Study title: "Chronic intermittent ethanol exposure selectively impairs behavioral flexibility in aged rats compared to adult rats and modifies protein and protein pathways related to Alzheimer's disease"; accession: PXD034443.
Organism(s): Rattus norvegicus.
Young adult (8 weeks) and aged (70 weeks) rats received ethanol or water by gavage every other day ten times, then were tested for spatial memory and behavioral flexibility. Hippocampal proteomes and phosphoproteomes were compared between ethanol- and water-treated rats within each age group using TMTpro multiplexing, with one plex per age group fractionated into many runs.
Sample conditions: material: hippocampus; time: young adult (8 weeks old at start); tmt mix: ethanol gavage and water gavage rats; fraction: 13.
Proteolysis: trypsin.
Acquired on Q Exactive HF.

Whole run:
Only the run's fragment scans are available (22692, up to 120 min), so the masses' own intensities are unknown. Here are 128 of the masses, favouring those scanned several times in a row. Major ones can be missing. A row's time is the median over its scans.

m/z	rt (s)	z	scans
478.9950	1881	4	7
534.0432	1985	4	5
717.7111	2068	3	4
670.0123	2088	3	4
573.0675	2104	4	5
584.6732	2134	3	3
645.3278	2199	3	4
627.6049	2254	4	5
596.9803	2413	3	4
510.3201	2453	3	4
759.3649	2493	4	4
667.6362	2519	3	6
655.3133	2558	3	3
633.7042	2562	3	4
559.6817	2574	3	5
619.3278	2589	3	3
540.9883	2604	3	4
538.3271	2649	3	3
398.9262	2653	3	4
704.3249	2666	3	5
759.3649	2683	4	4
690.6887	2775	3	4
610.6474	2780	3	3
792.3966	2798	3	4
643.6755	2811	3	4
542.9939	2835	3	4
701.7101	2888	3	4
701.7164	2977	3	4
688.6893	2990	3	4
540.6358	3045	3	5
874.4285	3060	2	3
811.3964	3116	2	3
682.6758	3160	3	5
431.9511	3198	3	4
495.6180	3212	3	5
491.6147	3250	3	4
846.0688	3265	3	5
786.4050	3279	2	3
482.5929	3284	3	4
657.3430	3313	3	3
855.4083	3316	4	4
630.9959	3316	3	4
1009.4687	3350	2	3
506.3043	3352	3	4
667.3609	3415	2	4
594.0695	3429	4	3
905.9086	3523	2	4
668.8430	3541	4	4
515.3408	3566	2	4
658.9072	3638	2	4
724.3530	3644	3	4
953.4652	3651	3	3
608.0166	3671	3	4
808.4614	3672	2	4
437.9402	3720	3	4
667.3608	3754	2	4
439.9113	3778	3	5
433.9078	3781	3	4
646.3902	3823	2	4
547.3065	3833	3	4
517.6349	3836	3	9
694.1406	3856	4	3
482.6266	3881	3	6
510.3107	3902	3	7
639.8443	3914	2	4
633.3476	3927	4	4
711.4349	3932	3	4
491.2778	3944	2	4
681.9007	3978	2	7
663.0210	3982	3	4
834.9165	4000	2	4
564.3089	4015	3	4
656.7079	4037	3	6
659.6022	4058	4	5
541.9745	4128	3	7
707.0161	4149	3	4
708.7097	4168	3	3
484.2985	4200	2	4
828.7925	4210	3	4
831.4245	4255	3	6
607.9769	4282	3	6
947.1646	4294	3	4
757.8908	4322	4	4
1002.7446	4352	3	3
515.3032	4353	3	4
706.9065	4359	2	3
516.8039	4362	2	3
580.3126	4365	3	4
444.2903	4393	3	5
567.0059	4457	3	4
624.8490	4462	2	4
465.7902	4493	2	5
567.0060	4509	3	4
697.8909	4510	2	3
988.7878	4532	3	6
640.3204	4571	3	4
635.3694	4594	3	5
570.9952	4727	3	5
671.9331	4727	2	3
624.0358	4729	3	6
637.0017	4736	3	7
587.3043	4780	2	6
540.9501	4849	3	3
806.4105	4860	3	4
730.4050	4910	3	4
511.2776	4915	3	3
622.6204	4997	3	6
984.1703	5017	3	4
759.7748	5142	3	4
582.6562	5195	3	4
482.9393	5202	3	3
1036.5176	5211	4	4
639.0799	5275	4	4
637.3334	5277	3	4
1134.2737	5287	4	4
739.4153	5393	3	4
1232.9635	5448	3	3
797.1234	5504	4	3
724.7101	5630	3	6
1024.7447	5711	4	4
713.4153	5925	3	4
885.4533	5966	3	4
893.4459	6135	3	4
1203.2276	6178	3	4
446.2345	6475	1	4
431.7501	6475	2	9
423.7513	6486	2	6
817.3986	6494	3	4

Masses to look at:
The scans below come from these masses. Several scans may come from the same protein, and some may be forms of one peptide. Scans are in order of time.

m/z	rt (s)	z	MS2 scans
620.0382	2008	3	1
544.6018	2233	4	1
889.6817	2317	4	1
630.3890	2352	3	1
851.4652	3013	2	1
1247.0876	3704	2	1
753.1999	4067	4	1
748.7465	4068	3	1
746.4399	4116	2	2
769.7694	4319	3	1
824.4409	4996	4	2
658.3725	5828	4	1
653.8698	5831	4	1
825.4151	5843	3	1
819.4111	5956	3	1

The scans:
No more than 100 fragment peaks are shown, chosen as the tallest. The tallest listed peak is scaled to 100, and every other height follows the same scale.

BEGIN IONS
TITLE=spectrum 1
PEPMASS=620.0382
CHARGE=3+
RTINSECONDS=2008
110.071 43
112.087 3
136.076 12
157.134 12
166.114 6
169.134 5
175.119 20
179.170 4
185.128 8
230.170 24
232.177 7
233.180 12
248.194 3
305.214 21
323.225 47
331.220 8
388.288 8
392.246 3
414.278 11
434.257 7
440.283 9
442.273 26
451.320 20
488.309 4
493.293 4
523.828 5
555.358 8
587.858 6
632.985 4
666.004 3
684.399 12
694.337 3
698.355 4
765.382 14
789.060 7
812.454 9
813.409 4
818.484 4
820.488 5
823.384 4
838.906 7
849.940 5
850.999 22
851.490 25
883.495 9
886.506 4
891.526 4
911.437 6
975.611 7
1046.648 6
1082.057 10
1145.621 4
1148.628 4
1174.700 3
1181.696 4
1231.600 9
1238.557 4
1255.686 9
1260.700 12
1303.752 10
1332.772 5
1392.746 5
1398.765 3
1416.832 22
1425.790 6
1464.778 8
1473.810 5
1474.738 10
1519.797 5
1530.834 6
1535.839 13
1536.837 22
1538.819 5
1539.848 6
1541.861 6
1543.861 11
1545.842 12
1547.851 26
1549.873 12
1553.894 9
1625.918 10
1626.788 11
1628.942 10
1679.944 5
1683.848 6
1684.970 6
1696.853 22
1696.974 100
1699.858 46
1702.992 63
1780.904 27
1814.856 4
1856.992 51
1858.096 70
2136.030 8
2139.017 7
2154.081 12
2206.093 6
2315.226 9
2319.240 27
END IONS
Ranking: {"[TMTpro]-HLGALLHEAIQVPR": 0.75}
Source protein: Dystrophin-related protein 2 (Drp2, Q9EPA0), if the peptide is right
Fragment ions: y1 (175.119), y7 (812.454), y12 (1303.752), y13 (1416.832), b1 (442.273), b2 (555.358), b7 (1046.648), b7^2 (523.828), a1 (414.278), p (1858.096), imm(H) (110.071), imm(R-17) (112.087), intact tag (305.214)

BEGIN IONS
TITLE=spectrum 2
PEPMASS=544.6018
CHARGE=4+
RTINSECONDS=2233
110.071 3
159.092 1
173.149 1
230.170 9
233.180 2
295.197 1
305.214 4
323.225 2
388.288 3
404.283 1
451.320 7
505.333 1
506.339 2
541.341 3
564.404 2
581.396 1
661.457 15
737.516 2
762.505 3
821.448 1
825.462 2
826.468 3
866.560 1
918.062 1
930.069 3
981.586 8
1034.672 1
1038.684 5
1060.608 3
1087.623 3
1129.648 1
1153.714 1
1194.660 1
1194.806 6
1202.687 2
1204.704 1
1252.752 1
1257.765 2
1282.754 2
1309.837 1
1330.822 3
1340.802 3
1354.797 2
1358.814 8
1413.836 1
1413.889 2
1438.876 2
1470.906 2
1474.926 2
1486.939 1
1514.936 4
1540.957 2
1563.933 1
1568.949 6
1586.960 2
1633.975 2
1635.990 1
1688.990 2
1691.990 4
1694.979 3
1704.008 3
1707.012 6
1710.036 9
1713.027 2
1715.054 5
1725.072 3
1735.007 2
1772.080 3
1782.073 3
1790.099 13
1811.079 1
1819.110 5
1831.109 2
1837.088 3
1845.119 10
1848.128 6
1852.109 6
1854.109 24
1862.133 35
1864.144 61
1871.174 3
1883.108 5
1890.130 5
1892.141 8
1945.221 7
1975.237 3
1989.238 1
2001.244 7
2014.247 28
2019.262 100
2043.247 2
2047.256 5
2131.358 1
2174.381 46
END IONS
Ranking: {"[TMTpro]-K[TMTpro]EDK[TMTpro]TPLK[TMTpro]": 0.90}
Source protein: Microtubule-associated protein 1B (Map1b, P15205)
Fragment ions: y1 (451.320), y2 (564.404), y3 (661.457), y4 (762.505), y5 (1194.806), y6 (1309.837), y7 (1438.876), b1 (737.516), b2 (866.560), b3 (981.586), b4 (1413.889), b5 (1514.936), b7 (1725.072), a5 (1486.939), intact tag (305.214)

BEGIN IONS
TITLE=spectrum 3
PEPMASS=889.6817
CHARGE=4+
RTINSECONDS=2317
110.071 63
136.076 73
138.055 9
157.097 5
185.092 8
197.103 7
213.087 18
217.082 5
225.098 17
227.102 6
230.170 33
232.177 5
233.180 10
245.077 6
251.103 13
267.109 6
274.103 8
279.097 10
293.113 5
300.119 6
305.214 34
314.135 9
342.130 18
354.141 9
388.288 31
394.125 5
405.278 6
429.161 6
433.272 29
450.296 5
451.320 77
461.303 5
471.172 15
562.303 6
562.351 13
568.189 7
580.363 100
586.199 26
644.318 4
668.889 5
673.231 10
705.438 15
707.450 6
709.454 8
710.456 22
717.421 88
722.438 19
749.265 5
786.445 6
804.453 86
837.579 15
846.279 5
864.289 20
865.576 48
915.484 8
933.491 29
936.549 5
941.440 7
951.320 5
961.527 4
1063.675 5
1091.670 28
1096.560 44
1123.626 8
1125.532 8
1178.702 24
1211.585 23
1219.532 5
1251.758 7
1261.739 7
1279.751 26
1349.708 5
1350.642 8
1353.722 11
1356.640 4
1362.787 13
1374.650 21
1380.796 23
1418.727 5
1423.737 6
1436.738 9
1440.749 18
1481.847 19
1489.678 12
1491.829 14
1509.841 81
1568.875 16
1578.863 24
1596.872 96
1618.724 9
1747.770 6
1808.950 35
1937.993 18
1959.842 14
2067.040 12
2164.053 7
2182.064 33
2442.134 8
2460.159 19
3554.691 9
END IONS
Ranking: {"[TMTpro]-QK[TMTpro]PESTTESPDEEDYDYESHEK[TMTpro]": 0.99}
Source protein: Microtubule-associated protein 1B (Map1b, P15205)
Fragment ions: y1 (451.320), y2 (580.363), y3 (717.421), y4 (804.453), y5 (933.491), y6 (1096.560), y7 (1211.585), y8 (1374.650), y9 (1489.678), y10 (1618.724), y11 (1747.770), y13 (1959.842), b1 (433.272), b2 (865.576), b4 (1091.670), b5 (1178.702), b6 (1279.751), b7 (1380.796), b8 (1509.841), b9 (1596.872), b11 (1808.950), b12 (1937.993), b13 (2067.040), b14 (2182.064), b16 (2460.159), y2-18 (562.351), y4-18 (786.445), y5-18 (915.484), y8-18 (1356.640), b6-18 (1261.739), b7-18 (1362.787), b8-18 (1491.829), b9-18 (1578.863), b14-18 (2164.053), b16-18 (2442.134), a1 (405.278), a2 (837.579), a4 (1063.675), a6 (1251.758), a8 (1481.847), a9 (1568.875), internal SP-28 (157.097), internal SP (185.092), internal SH-28 (197.103), internal PD (213.087), internal ES (217.082), internal SH (225.098), internal PE (227.102), internal DE (245.077), internal DY-28 (251.103), internal HE (267.109), internal DY (279.097), internal YE (293.113), internal SPD (300.119), internal PES (314.135), internal PDE (342.130), internal ESH (354.141), internal DYD (394.125), internal ESPD (429.161), internal PDEE (471.172), internal PDEED (586.199), internal PDEEDY (749.265), imm(H) (110.071), imm(Y) (136.076), intact tag (305.214)

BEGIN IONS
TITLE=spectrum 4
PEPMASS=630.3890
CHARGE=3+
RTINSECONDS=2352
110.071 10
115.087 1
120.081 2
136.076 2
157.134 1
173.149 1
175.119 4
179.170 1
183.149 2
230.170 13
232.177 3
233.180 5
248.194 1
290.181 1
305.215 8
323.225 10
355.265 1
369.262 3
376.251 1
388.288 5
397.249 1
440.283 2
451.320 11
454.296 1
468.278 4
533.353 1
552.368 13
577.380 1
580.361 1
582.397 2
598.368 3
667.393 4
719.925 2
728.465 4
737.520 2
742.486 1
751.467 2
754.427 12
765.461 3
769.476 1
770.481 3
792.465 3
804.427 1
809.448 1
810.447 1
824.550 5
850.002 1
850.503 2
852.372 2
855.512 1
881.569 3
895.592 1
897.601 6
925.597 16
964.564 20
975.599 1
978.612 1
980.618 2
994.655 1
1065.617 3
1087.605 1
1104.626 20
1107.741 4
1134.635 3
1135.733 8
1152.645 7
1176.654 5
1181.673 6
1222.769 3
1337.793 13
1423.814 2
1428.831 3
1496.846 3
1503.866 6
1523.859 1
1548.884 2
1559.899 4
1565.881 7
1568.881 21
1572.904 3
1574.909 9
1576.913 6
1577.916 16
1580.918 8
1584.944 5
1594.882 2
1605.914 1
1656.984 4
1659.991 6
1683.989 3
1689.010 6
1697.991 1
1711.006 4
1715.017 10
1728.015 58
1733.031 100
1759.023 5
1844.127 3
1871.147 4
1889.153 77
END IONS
Ranking: {"[TMTpro]-K[TMTpro]STPLSDTK[TMTpro]": 0.99}
Source protein: Microtubule-associated protein 1B (Map1b, P15205)
Fragment ions: y1 (451.320), y2 (552.368), y3 (667.393), y4 (754.427), y6 (964.564), y7 (1065.617), y8 (1152.645), b1 (737.520), b1^2 (369.262), b2 (824.550), b3 (925.597), b5 (1135.733), b6 (1222.769), b7 (1337.793), b8^2 (719.925), y8-18 (1134.635), b3-18^2 (454.296), a3 (897.601), a5 (1107.741), p (1889.153), intact tag (305.215)

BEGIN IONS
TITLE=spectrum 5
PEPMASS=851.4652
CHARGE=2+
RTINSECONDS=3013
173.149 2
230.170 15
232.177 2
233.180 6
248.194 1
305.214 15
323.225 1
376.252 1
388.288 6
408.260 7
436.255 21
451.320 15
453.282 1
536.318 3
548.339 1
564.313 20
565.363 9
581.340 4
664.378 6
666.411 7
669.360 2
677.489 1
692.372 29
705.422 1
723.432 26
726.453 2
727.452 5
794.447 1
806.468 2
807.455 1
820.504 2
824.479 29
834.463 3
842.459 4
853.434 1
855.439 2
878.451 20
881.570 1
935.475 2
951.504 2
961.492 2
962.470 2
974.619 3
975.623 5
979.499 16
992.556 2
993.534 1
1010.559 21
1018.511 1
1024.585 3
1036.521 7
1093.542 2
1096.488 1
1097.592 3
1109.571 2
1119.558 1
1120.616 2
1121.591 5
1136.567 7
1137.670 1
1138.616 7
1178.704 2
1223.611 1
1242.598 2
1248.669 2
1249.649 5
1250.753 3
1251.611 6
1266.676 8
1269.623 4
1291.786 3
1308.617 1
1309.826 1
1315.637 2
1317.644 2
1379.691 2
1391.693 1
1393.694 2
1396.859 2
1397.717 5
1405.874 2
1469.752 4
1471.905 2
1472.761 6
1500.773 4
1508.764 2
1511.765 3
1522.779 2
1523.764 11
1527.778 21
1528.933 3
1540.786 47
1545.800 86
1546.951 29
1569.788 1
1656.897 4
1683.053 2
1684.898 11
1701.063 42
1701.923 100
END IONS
Ranking: {"[TMTpro]-MQQWTGTNK[TMTpro]": 0.99}
Source protein: Microtubule-associated protein 1B (Map1b, P15205)
Fragment ions: y1 (451.320), y2 (565.363), y3 (666.411), y4 (723.432), y5 (824.479), y6 (1010.559), y7 (1138.616), y8 (1266.676), b1 (436.255), b2 (564.313), b3 (692.372), b4 (878.451), b5 (979.499), b6 (1036.521), b8 (1251.611), y2-17 (548.339), y4-18 (705.422), y5-18 (806.468), y5-17 (807.455), y6-18 (992.556), y6-17 (993.534), y7-18 (1120.616), y7-17 (1121.591), y8-18 (1248.669), y8-17 (1249.649), b5-18 (961.492), b5-17 (962.470), b6-18 (1018.511), b7-18 (1119.558), a1 (408.260), a2 (536.318), a3 (664.378), a5 (951.504), a8 (1223.611), p-18^2 (842.459), p (1701.923), intact tag (305.214)

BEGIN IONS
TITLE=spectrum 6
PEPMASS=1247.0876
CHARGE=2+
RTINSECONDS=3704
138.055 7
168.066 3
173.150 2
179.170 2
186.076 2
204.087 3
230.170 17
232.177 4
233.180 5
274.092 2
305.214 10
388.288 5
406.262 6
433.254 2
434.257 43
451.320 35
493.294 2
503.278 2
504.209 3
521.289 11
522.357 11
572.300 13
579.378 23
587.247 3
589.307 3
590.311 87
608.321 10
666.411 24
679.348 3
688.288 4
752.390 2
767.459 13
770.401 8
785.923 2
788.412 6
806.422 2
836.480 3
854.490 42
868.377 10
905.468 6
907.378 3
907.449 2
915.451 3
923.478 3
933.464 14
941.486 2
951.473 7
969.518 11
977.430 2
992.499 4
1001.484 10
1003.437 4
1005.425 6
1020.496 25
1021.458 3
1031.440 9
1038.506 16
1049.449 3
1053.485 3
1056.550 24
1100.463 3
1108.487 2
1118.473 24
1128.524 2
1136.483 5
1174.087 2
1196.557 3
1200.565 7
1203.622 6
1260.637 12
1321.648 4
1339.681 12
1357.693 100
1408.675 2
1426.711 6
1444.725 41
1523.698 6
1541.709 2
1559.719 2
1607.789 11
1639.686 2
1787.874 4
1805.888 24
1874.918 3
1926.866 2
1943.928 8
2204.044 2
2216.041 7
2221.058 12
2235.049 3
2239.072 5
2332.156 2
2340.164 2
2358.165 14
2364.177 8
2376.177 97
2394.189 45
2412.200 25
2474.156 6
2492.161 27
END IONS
Ranking: {"[TMTpro]-ESS[Phospho]PTYSPGFSDSTSGAK[TMTpro]": 0.99}
Source protein: Microtubule-associated protein 1B (Map1b, P15205)
Fragment ions: y1 (451.320), y2 (522.357), y3 (579.378), y4 (666.411), y5 (767.459), y6 (854.490), y7 (969.518), y8 (1056.550), y9 (1203.622), y10 (1260.637), y11 (1357.693), y11^2 (679.348), y12 (1444.725), y13 (1607.789), y15 (1805.888), b1 (434.257), b2 (521.289), b3 (688.288), b6 (1049.449), b7 (1136.483), b12 (1639.686), y6-18 (836.480), y11-18 (1339.681), y12-18 (1426.711), y15-18 (1787.874), y16-98 (1874.918), y17-18^2 (1021.458), b2-18 (503.278), b3-98 (590.311), b5-98 (788.412), b5-18 (868.377), b6-98 (951.473), b6-18 (1031.440), b7-98 (1038.506), b7-18 (1118.473), b12-98 (1541.709), a1 (406.262), a2 (493.294), a7 (1108.487), internal PGFSD (504.209), intact tag (305.214)

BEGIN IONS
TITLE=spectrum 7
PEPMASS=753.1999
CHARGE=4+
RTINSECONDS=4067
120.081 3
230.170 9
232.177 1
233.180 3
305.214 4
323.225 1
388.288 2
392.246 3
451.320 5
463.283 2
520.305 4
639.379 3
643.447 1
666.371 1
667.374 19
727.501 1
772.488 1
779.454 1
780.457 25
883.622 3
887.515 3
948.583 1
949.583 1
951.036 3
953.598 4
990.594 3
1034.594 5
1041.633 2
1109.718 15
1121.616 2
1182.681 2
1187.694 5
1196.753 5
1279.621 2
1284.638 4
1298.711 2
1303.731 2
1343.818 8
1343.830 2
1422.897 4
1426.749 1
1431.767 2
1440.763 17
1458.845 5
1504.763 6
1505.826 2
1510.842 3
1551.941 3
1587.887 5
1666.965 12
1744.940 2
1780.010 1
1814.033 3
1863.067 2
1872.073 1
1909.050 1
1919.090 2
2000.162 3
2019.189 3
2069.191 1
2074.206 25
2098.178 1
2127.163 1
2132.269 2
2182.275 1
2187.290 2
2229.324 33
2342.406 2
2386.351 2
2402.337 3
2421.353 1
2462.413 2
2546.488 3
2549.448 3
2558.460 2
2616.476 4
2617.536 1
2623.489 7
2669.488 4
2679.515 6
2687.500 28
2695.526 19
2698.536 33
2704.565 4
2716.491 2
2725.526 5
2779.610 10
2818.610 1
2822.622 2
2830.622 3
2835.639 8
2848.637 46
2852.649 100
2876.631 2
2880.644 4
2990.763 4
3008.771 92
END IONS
Ranking: {"[TMTpro]-SAGFIPIK[TMTpro]EDFSPEK[TMTpro]K[TMTpro]": 0.99}
Source protein: Microtubule-associated protein 1B (Map1b, P15205)
Fragment ions: y1 (451.320), y2 (883.622), y4 (1109.718), y5 (1196.753), y6 (1343.818), y7 (1458.845), y8 (1587.887), b1 (392.246), b2 (463.283), b3 (520.305), b4 (667.374), b5 (780.457), b7 (990.594), b8 (1422.897), b9 (1551.941), b10 (1666.965), b11 (1814.033), b12^2 (951.036), b14 (2127.163), a4 (639.379), imm(F) (120.081), intact tag (305.214)

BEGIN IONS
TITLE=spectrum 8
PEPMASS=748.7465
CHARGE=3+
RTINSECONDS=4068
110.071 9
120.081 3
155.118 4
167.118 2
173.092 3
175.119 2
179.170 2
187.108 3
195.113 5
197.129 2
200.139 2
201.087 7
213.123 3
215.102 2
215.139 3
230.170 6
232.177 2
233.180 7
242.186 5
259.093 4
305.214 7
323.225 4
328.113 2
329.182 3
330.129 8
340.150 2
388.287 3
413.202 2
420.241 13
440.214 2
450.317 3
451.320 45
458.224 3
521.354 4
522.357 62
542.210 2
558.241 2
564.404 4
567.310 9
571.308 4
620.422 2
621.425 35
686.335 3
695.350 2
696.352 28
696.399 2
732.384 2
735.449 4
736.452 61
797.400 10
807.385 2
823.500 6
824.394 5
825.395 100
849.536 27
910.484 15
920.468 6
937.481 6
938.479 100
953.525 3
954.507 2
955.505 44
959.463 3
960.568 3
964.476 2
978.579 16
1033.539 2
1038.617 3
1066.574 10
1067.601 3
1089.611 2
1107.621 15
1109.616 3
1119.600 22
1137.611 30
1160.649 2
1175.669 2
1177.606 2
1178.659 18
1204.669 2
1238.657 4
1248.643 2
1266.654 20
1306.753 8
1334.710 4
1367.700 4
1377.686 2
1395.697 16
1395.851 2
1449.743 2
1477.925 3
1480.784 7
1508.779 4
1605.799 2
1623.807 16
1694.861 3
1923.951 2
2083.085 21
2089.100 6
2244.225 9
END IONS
Ranking: {"DFEELK[TMTpro]AEEIDVAK[TMTpro]": 0.99}
Source protein: Microtubule-associated protein 1B (Map1b, P15205)
Fragment ions: y1 (451.320), y2 (522.357), y3 (621.425), y4 (736.452), y5 (849.536), y6 (978.579), y7 (1107.621), y8 (1178.659), b6 (1066.574), b7 (1137.611), b8 (1266.654), b9 (1395.697), b10 (1508.779), b11 (1623.807), y6-18 (960.568), y7-18 (1089.611), y8-18 (1160.649), b7-18 (1119.600), b8-18 (1248.643), b9-18 (1377.686), b11-18 (1605.799), a7 (1109.616), a8 (1238.657), a9 (1367.700), a10 (1480.784), p (2244.225), internal AE-28 (173.092), internal DV-28 (187.108), internal AE (201.087), internal DV (215.102), internal EE (259.093), internal AEE (330.129), imm(F) (120.081), intact tag (305.214)

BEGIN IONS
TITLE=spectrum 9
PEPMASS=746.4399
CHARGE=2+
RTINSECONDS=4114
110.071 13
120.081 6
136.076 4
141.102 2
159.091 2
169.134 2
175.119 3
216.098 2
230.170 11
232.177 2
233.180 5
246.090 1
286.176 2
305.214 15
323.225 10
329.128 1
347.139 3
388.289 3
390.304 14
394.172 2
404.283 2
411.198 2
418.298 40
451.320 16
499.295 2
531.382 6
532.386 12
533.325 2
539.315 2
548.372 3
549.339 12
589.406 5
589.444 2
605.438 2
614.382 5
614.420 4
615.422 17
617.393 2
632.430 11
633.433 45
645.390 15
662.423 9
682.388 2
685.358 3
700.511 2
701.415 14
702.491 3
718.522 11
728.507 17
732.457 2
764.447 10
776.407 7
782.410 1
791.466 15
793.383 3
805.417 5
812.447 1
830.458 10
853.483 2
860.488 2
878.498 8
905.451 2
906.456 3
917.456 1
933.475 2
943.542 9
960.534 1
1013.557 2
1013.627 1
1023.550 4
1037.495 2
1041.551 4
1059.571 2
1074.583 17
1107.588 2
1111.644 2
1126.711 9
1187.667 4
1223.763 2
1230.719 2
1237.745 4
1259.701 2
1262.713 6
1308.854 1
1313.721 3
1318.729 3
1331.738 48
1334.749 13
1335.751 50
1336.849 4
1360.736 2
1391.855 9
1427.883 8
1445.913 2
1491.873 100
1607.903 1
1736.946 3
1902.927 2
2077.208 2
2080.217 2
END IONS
Ranking: {"[TMTpro]-IMLESYK[TMTpro]": 0.99}
Source protein: COP9 signalosome complex subunit 3 (Cops3, Q68FW9)
Fragment ions: y1 (451.320), y2 (614.382), y3 (701.415), y4 (830.458), y5 (943.542), y6 (1074.583), b1 (418.298), b2 (549.339), b3 (662.423), b4 (791.466), b5 (878.498), y4-18 (812.447), b5-18 (860.488), b6-18 (1023.550), a1 (390.304), p (1491.873), imm(Y) (136.076), intact tag (305.214)

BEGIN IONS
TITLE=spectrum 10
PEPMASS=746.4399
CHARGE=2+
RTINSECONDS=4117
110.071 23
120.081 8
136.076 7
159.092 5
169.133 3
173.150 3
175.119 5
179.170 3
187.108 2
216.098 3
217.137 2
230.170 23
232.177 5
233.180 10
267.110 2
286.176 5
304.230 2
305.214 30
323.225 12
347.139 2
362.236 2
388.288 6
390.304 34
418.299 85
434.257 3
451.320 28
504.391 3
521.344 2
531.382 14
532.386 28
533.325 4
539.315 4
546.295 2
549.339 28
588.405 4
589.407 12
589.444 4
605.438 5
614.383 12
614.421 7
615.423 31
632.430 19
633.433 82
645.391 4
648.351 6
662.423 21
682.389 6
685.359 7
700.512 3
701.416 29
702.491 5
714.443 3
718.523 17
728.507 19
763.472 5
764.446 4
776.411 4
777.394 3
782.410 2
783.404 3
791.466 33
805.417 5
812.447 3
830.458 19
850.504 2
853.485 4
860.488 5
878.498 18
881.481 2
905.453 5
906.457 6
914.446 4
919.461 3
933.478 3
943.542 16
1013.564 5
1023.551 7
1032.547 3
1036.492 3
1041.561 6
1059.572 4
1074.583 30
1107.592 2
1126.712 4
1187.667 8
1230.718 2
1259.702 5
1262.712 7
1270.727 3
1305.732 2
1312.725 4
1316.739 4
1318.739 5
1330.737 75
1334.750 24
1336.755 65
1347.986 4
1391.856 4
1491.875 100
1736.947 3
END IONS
The same precursor as scan 9 and at about the same time. Shared peaks include scan 9's b4, b5, y1, y2, y3, y4, y5 and y6.
Ranking: {"[TMTpro]-IMLESYK[TMTpro]": 0.99}
Source protein: COP9 signalosome complex subunit 3 (Cops3, Q68FW9)
Fragment ions: y1 (451.320), y2 (614.383), y3 (701.416), y4 (830.458), y5 (943.542), y6 (1074.583), b1 (418.299), b2 (549.339), b3 (662.423), b4 (791.466), b5 (878.498), b6 (1041.561), y4-18 (812.447), b5-18 (860.488), b6-18 (1023.551), a1 (390.304), a2 (521.344), a4 (763.472), a5 (850.504), a6 (1013.564), p (1491.875), imm(Y) (136.076), intact tag (305.214)

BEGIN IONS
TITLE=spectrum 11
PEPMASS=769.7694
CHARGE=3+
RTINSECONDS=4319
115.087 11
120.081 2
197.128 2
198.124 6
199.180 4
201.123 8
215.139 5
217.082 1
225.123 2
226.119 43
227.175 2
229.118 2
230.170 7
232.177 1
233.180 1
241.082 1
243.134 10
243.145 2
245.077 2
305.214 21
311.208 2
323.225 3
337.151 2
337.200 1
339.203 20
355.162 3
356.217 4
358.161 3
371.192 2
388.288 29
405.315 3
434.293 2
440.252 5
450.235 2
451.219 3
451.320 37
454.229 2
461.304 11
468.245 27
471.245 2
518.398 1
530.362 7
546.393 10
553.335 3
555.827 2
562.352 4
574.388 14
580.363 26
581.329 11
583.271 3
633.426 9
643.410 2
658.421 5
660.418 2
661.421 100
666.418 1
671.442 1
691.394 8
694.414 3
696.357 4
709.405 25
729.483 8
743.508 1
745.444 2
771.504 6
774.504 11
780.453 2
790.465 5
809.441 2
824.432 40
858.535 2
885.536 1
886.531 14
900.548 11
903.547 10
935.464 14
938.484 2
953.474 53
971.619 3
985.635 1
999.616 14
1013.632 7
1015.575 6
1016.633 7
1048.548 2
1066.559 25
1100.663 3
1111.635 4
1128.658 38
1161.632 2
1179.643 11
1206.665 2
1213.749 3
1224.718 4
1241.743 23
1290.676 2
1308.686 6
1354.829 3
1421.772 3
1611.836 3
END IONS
Ranking: {"DIK[TMTpro]PQLELIEDEEK[TMTpro]": 0.99}
Source protein: Microtubule-associated protein 1B (Map1b, P15205)
Fragment ions: y1 (451.320), y2 (580.363), y3 (709.405), y4 (824.432), y5 (953.474), y6 (1066.559), y7 (1179.643), y8 (1308.686), y9 (1421.772), b2 (229.118), b3 (661.421), b5 (886.531), b6 (999.616), b7 (1128.658), b8 (1241.743), b9 (1354.829), y1-17 (434.293), y2-18 (562.352), y3-18 (691.394), y5-18 (935.464), y6-18 (1048.548), y7-18 (1161.632), y8-18 (1290.676), b3-18 (643.410), b7-17 (1111.635), b7-18^2 (555.827), b8-17 (1224.718), a2 (201.123), a3 (633.426), a5 (858.535), a6 (971.619), a7 (1100.663), a8 (1213.749), internal PQ-28 (198.124), internal LI-28 (199.180), internal LE-28 (215.139), internal ED-28 (217.082), internal LE-18 (225.123), internal PQ (226.119), internal LI (227.175), internal LE (243.134), internal ED (245.077), internal PQL (339.203), internal LEL (356.217), internal IED (358.161), internal QLE (371.192), internal PQLE (468.245), internal LIED (471.245), internal IK[TMTpro]-28 (518.398), internal K[TMTpro]P (530.362), internal IK[TMTpro] (546.393), internal PQLEL (581.329), internal K[TMTpro]PQ (658.421), internal PQLELI (694.414), internal IK[TMTpro]PQ (771.504), intact tag (305.214)

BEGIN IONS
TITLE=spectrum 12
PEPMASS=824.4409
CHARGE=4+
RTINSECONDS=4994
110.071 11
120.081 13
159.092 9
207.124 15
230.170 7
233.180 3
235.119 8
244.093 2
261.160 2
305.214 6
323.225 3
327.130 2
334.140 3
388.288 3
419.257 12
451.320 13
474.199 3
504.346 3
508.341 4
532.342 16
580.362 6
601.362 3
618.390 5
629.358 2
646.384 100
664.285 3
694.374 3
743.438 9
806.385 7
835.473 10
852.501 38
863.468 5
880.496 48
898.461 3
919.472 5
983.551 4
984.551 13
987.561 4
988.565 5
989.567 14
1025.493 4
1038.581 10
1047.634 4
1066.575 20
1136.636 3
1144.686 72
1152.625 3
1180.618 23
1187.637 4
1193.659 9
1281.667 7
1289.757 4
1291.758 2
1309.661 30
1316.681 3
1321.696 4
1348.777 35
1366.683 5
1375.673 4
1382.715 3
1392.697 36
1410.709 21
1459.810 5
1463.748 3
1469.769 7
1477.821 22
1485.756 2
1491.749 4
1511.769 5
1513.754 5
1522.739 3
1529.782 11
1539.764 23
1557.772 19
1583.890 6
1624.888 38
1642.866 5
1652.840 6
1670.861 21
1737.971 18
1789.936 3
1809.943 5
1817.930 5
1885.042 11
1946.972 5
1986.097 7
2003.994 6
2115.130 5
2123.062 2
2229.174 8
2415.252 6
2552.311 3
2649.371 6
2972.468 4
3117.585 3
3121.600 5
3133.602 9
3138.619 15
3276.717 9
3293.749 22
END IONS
Ranking: not identified

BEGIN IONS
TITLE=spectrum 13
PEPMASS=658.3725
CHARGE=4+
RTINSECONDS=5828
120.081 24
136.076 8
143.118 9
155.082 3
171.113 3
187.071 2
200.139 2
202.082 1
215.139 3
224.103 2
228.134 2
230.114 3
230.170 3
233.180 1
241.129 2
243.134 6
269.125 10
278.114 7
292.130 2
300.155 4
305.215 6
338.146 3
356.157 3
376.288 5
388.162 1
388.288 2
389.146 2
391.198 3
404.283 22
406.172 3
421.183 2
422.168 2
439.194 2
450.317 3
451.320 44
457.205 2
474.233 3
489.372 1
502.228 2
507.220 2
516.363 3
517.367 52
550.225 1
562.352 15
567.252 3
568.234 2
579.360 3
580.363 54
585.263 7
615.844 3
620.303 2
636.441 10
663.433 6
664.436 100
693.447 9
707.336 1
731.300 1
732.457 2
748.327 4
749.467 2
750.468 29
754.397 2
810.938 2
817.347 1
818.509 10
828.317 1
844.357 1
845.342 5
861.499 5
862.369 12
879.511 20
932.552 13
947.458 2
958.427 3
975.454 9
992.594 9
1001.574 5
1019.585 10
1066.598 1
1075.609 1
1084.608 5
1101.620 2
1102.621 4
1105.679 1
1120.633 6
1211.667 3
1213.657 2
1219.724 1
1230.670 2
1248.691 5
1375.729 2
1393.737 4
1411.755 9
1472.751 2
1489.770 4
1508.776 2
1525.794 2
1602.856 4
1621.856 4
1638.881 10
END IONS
Ranking: {"[TMTpro]-VLFPGNSTQYNILEGLEK[TMTpro]": 0.99}
Source protein: Microtubule-associated protein 1B (Map1b, P15205)
Fragment ions: y1 (451.320), y2 (580.363), y3 (693.447), y4 (750.468), y5 (879.511), y6 (992.594), y7 (1105.679), y8 (1219.724), b1 (404.283), b2 (517.367), b3 (664.436), b5 (818.509), b6 (932.552), b7 (1019.585), b8 (1120.633), b9 (1248.691), b10 (1411.755), b11 (1525.794), b12 (1638.881), y2-18 (562.352), y4-18 (732.457), y5-18 (861.499), b7-18 (1001.574), b8-18 (1102.621), b9-18 (1230.670), b10-18 (1393.737), b11-17 (1508.776), b12-17 (1621.856), a1 (376.288), a2 (489.372), a3 (636.441), internal GL-28 (143.118), internal PG (155.082), internal GL (171.113), internal EG (187.071), internal NI-28 (200.139), internal NS (202.082), internal LE-28 (215.139), internal NI (228.134), internal TQ (230.114), internal LE (243.134), internal PGN (269.125), internal YN (278.114), internal QY (292.130), internal LEG (300.155), internal PGNS (356.157), internal YNI (391.198), internal QYN (406.172), internal PGNST (457.205), internal TQYN (507.220), internal PGNSTQ (585.263), imm(F) (120.081), imm(Y) (136.076), intact tag (305.215)

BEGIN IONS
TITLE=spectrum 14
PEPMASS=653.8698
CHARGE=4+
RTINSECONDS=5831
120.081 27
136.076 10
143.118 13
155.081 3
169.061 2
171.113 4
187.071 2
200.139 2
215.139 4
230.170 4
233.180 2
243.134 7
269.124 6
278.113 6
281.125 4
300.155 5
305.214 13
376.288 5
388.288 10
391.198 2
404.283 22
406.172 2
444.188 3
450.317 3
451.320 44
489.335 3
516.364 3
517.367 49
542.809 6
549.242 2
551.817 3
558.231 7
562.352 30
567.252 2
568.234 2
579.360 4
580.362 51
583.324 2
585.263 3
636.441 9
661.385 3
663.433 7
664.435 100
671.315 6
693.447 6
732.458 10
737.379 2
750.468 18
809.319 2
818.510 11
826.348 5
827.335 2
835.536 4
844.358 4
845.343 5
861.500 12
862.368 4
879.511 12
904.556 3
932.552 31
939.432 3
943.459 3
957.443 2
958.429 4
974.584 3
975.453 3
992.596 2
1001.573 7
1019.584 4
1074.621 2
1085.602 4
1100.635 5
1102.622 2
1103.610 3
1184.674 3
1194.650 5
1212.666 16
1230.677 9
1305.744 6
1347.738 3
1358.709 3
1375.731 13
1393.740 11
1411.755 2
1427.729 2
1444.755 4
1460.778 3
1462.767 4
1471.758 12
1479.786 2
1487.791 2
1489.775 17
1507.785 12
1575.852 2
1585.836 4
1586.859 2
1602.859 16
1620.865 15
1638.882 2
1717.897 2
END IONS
Ranking: unidentified

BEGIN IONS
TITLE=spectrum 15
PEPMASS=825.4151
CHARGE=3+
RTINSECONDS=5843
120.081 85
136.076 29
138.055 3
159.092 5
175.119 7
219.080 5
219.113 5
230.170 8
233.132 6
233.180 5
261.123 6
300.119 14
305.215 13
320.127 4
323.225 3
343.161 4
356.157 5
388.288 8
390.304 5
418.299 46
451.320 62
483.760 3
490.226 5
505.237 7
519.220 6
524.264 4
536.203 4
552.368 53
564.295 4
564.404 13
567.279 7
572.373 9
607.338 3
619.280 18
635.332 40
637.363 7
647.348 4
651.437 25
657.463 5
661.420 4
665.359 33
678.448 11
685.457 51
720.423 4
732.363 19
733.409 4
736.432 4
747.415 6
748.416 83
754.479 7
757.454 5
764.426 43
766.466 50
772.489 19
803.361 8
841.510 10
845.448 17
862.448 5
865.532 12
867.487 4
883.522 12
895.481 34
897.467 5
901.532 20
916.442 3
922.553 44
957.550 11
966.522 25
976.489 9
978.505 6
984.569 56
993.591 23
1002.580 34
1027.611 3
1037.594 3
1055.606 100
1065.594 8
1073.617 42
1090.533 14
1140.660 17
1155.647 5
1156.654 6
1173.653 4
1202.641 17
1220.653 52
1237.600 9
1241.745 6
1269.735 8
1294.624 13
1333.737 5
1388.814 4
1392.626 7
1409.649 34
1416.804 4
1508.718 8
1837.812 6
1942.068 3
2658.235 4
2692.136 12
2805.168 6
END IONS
Ranking: {"[TMTpro]-GDSALFAVN[Deamidated]GFNMLINGGSER": 0.99}
Source protein: Microtubule-associated protein 1B (Map1b, P15205)
Fragment ions: y1 (175.119), y5 (505.237), y6 (619.280), y7 (732.363), y8 (845.448), y9 (976.489), y10 (1090.533), y11 (1237.600), y12 (1294.624), y13 (1409.649), y14 (1508.718), b3 (564.295), b4 (635.332), b5 (748.416), b6 (895.481), b7 (966.522), b8 (1065.594), y13-17 (1392.626), a4 (607.338), a5 (720.423), a6 (867.487), a8 (1037.594), internal N[Deamidated]GF (320.127), internal AVN[Deamidated]G (343.161), imm(F) (120.081), intact tag (305.215)

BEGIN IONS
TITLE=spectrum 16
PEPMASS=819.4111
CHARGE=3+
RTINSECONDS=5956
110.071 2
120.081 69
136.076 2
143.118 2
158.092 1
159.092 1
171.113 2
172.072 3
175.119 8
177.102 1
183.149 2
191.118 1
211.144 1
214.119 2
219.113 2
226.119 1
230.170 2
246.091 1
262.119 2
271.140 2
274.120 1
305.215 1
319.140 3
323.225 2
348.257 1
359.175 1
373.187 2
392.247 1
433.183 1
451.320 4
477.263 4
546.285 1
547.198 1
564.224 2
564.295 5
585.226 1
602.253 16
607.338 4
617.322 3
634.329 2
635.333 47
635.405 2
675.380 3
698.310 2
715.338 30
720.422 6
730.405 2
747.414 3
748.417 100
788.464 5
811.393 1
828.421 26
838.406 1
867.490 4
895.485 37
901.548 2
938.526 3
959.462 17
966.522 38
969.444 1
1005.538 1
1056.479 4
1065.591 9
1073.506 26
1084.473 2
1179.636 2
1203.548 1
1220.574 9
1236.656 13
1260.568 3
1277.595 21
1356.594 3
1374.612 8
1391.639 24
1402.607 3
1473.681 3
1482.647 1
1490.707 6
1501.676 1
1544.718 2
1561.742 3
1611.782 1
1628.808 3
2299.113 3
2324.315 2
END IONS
Against scan 15, this peptide measures about 18.01 Da lighter. Shared peaks include scan 15's b3, b4, b5, b6, b7, b8 and y1. Shifted by that mass: scan 15's y13 to 1391.639, y14 to 1490.707.
Ranking: {"[TMTpro]-GDSALFAVNGFNMLIN[Ammonia-loss]GGSER": 0.70}
Source protein: Microtubule-associated protein 1B (Map1b, P15205), if the peptide is right
Fragment ions: y1 (175.119), y6 (602.253), y7 (715.338), y8 (828.421), y9 (959.462), y10 (1073.506), y11 (1220.574), y12 (1277.595), y13 (1391.639), y14 (1490.707), y15 (1561.742), b2 (477.263), b3 (564.295), b4 (635.333), b5 (748.417), b6 (895.485), b7 (966.522), b8 (1065.591), b9 (1179.636), b10 (1236.656), b13 (1628.808), y1-17 (158.092), y3-18 (373.187), y6-17 (585.226), y7-17 (698.310), y8-17 (811.393), y10-17 (1056.479), y11-17 (1203.548), y12-17 (1260.568), y13-17 (1374.612), y14-17 (1473.681), y15-17 (1544.718), b3-18 (546.285), b4-18 (617.322), b5-18 (730.405), b13-17 (1611.782), a4 (607.338), a5 (720.422), a6 (867.490), a7 (938.526), internal AV-28 (143.118), internal AV (171.113), internal NG (172.072), internal FA-28 (191.118), internal VN (214.119), internal FA (219.113), internal NM (246.091), internal FN (262.119), internal VNG (271.140), internal NGF (319.140), internal NML (359.175), internal NGFN (433.183), imm(F) (120.081), intact tag (305.215)

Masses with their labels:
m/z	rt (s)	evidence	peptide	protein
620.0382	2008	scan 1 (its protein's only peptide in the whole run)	[TMTpro]-HLGALLHEAIQVPR (uncertain)	Drp2, if the peptide is right (rests on one peptide)
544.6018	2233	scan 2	[TMTpro]-K[TMTpro]EDK[TMTpro]TPLK[TMTpro]	Map1b
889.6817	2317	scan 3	[TMTpro]-QK[TMTpro]PESTTESPDEEDYDYESHEK[TMTpro]	Map1b
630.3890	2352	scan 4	[TMTpro]-K[TMTpro]STPLSDTK[TMTpro]	Map1b
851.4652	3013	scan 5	[TMTpro]-MQQWTGTNK[TMTpro]	Map1b
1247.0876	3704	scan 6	[TMTpro]-ESS[Phospho]PTYSPGFSDSTSGAK[TMTpro]	Map1b
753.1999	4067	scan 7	[TMTpro]-SAGFIPIK[TMTpro]EDFSPEK[TMTpro]K[TMTpro]	Map1b
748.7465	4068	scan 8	DFEELK[TMTpro]AEEIDVAK[TMTpro]	Map1b
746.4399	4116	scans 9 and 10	[TMTpro]-IMLESYK[TMTpro]	Cops3
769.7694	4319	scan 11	DIK[TMTpro]PQLELIEDEEK[TMTpro]	Map1b
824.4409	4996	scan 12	unknown	-
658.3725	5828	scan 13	[TMTpro]-VLFPGNSTQYNILEGLEK[TMTpro]	Map1b
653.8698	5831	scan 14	unknown	-
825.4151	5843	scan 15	[TMTpro]-GDSALFAVN[Deamidated]GFNMLINGGSER	Map1b
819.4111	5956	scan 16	[TMTpro]-GDSALFAVNGFNMLIN[Ammonia-loss]GGSER (uncertain)	Map1b, if the peptide is right

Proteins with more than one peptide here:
- Scans 2, 3, 4, 5, 6, 7, 8, 11, 13 and 15: 10 peptides of Microtubule-associated protein 1B (Map1b, P15205). These scans cover residues 270-290, 438-446, 487-504, 661-668, 739-747, 832-859, 1454-1469, 1784-1801 and 1866-1887 of its 2461 residues. Scan 16 may belong here too.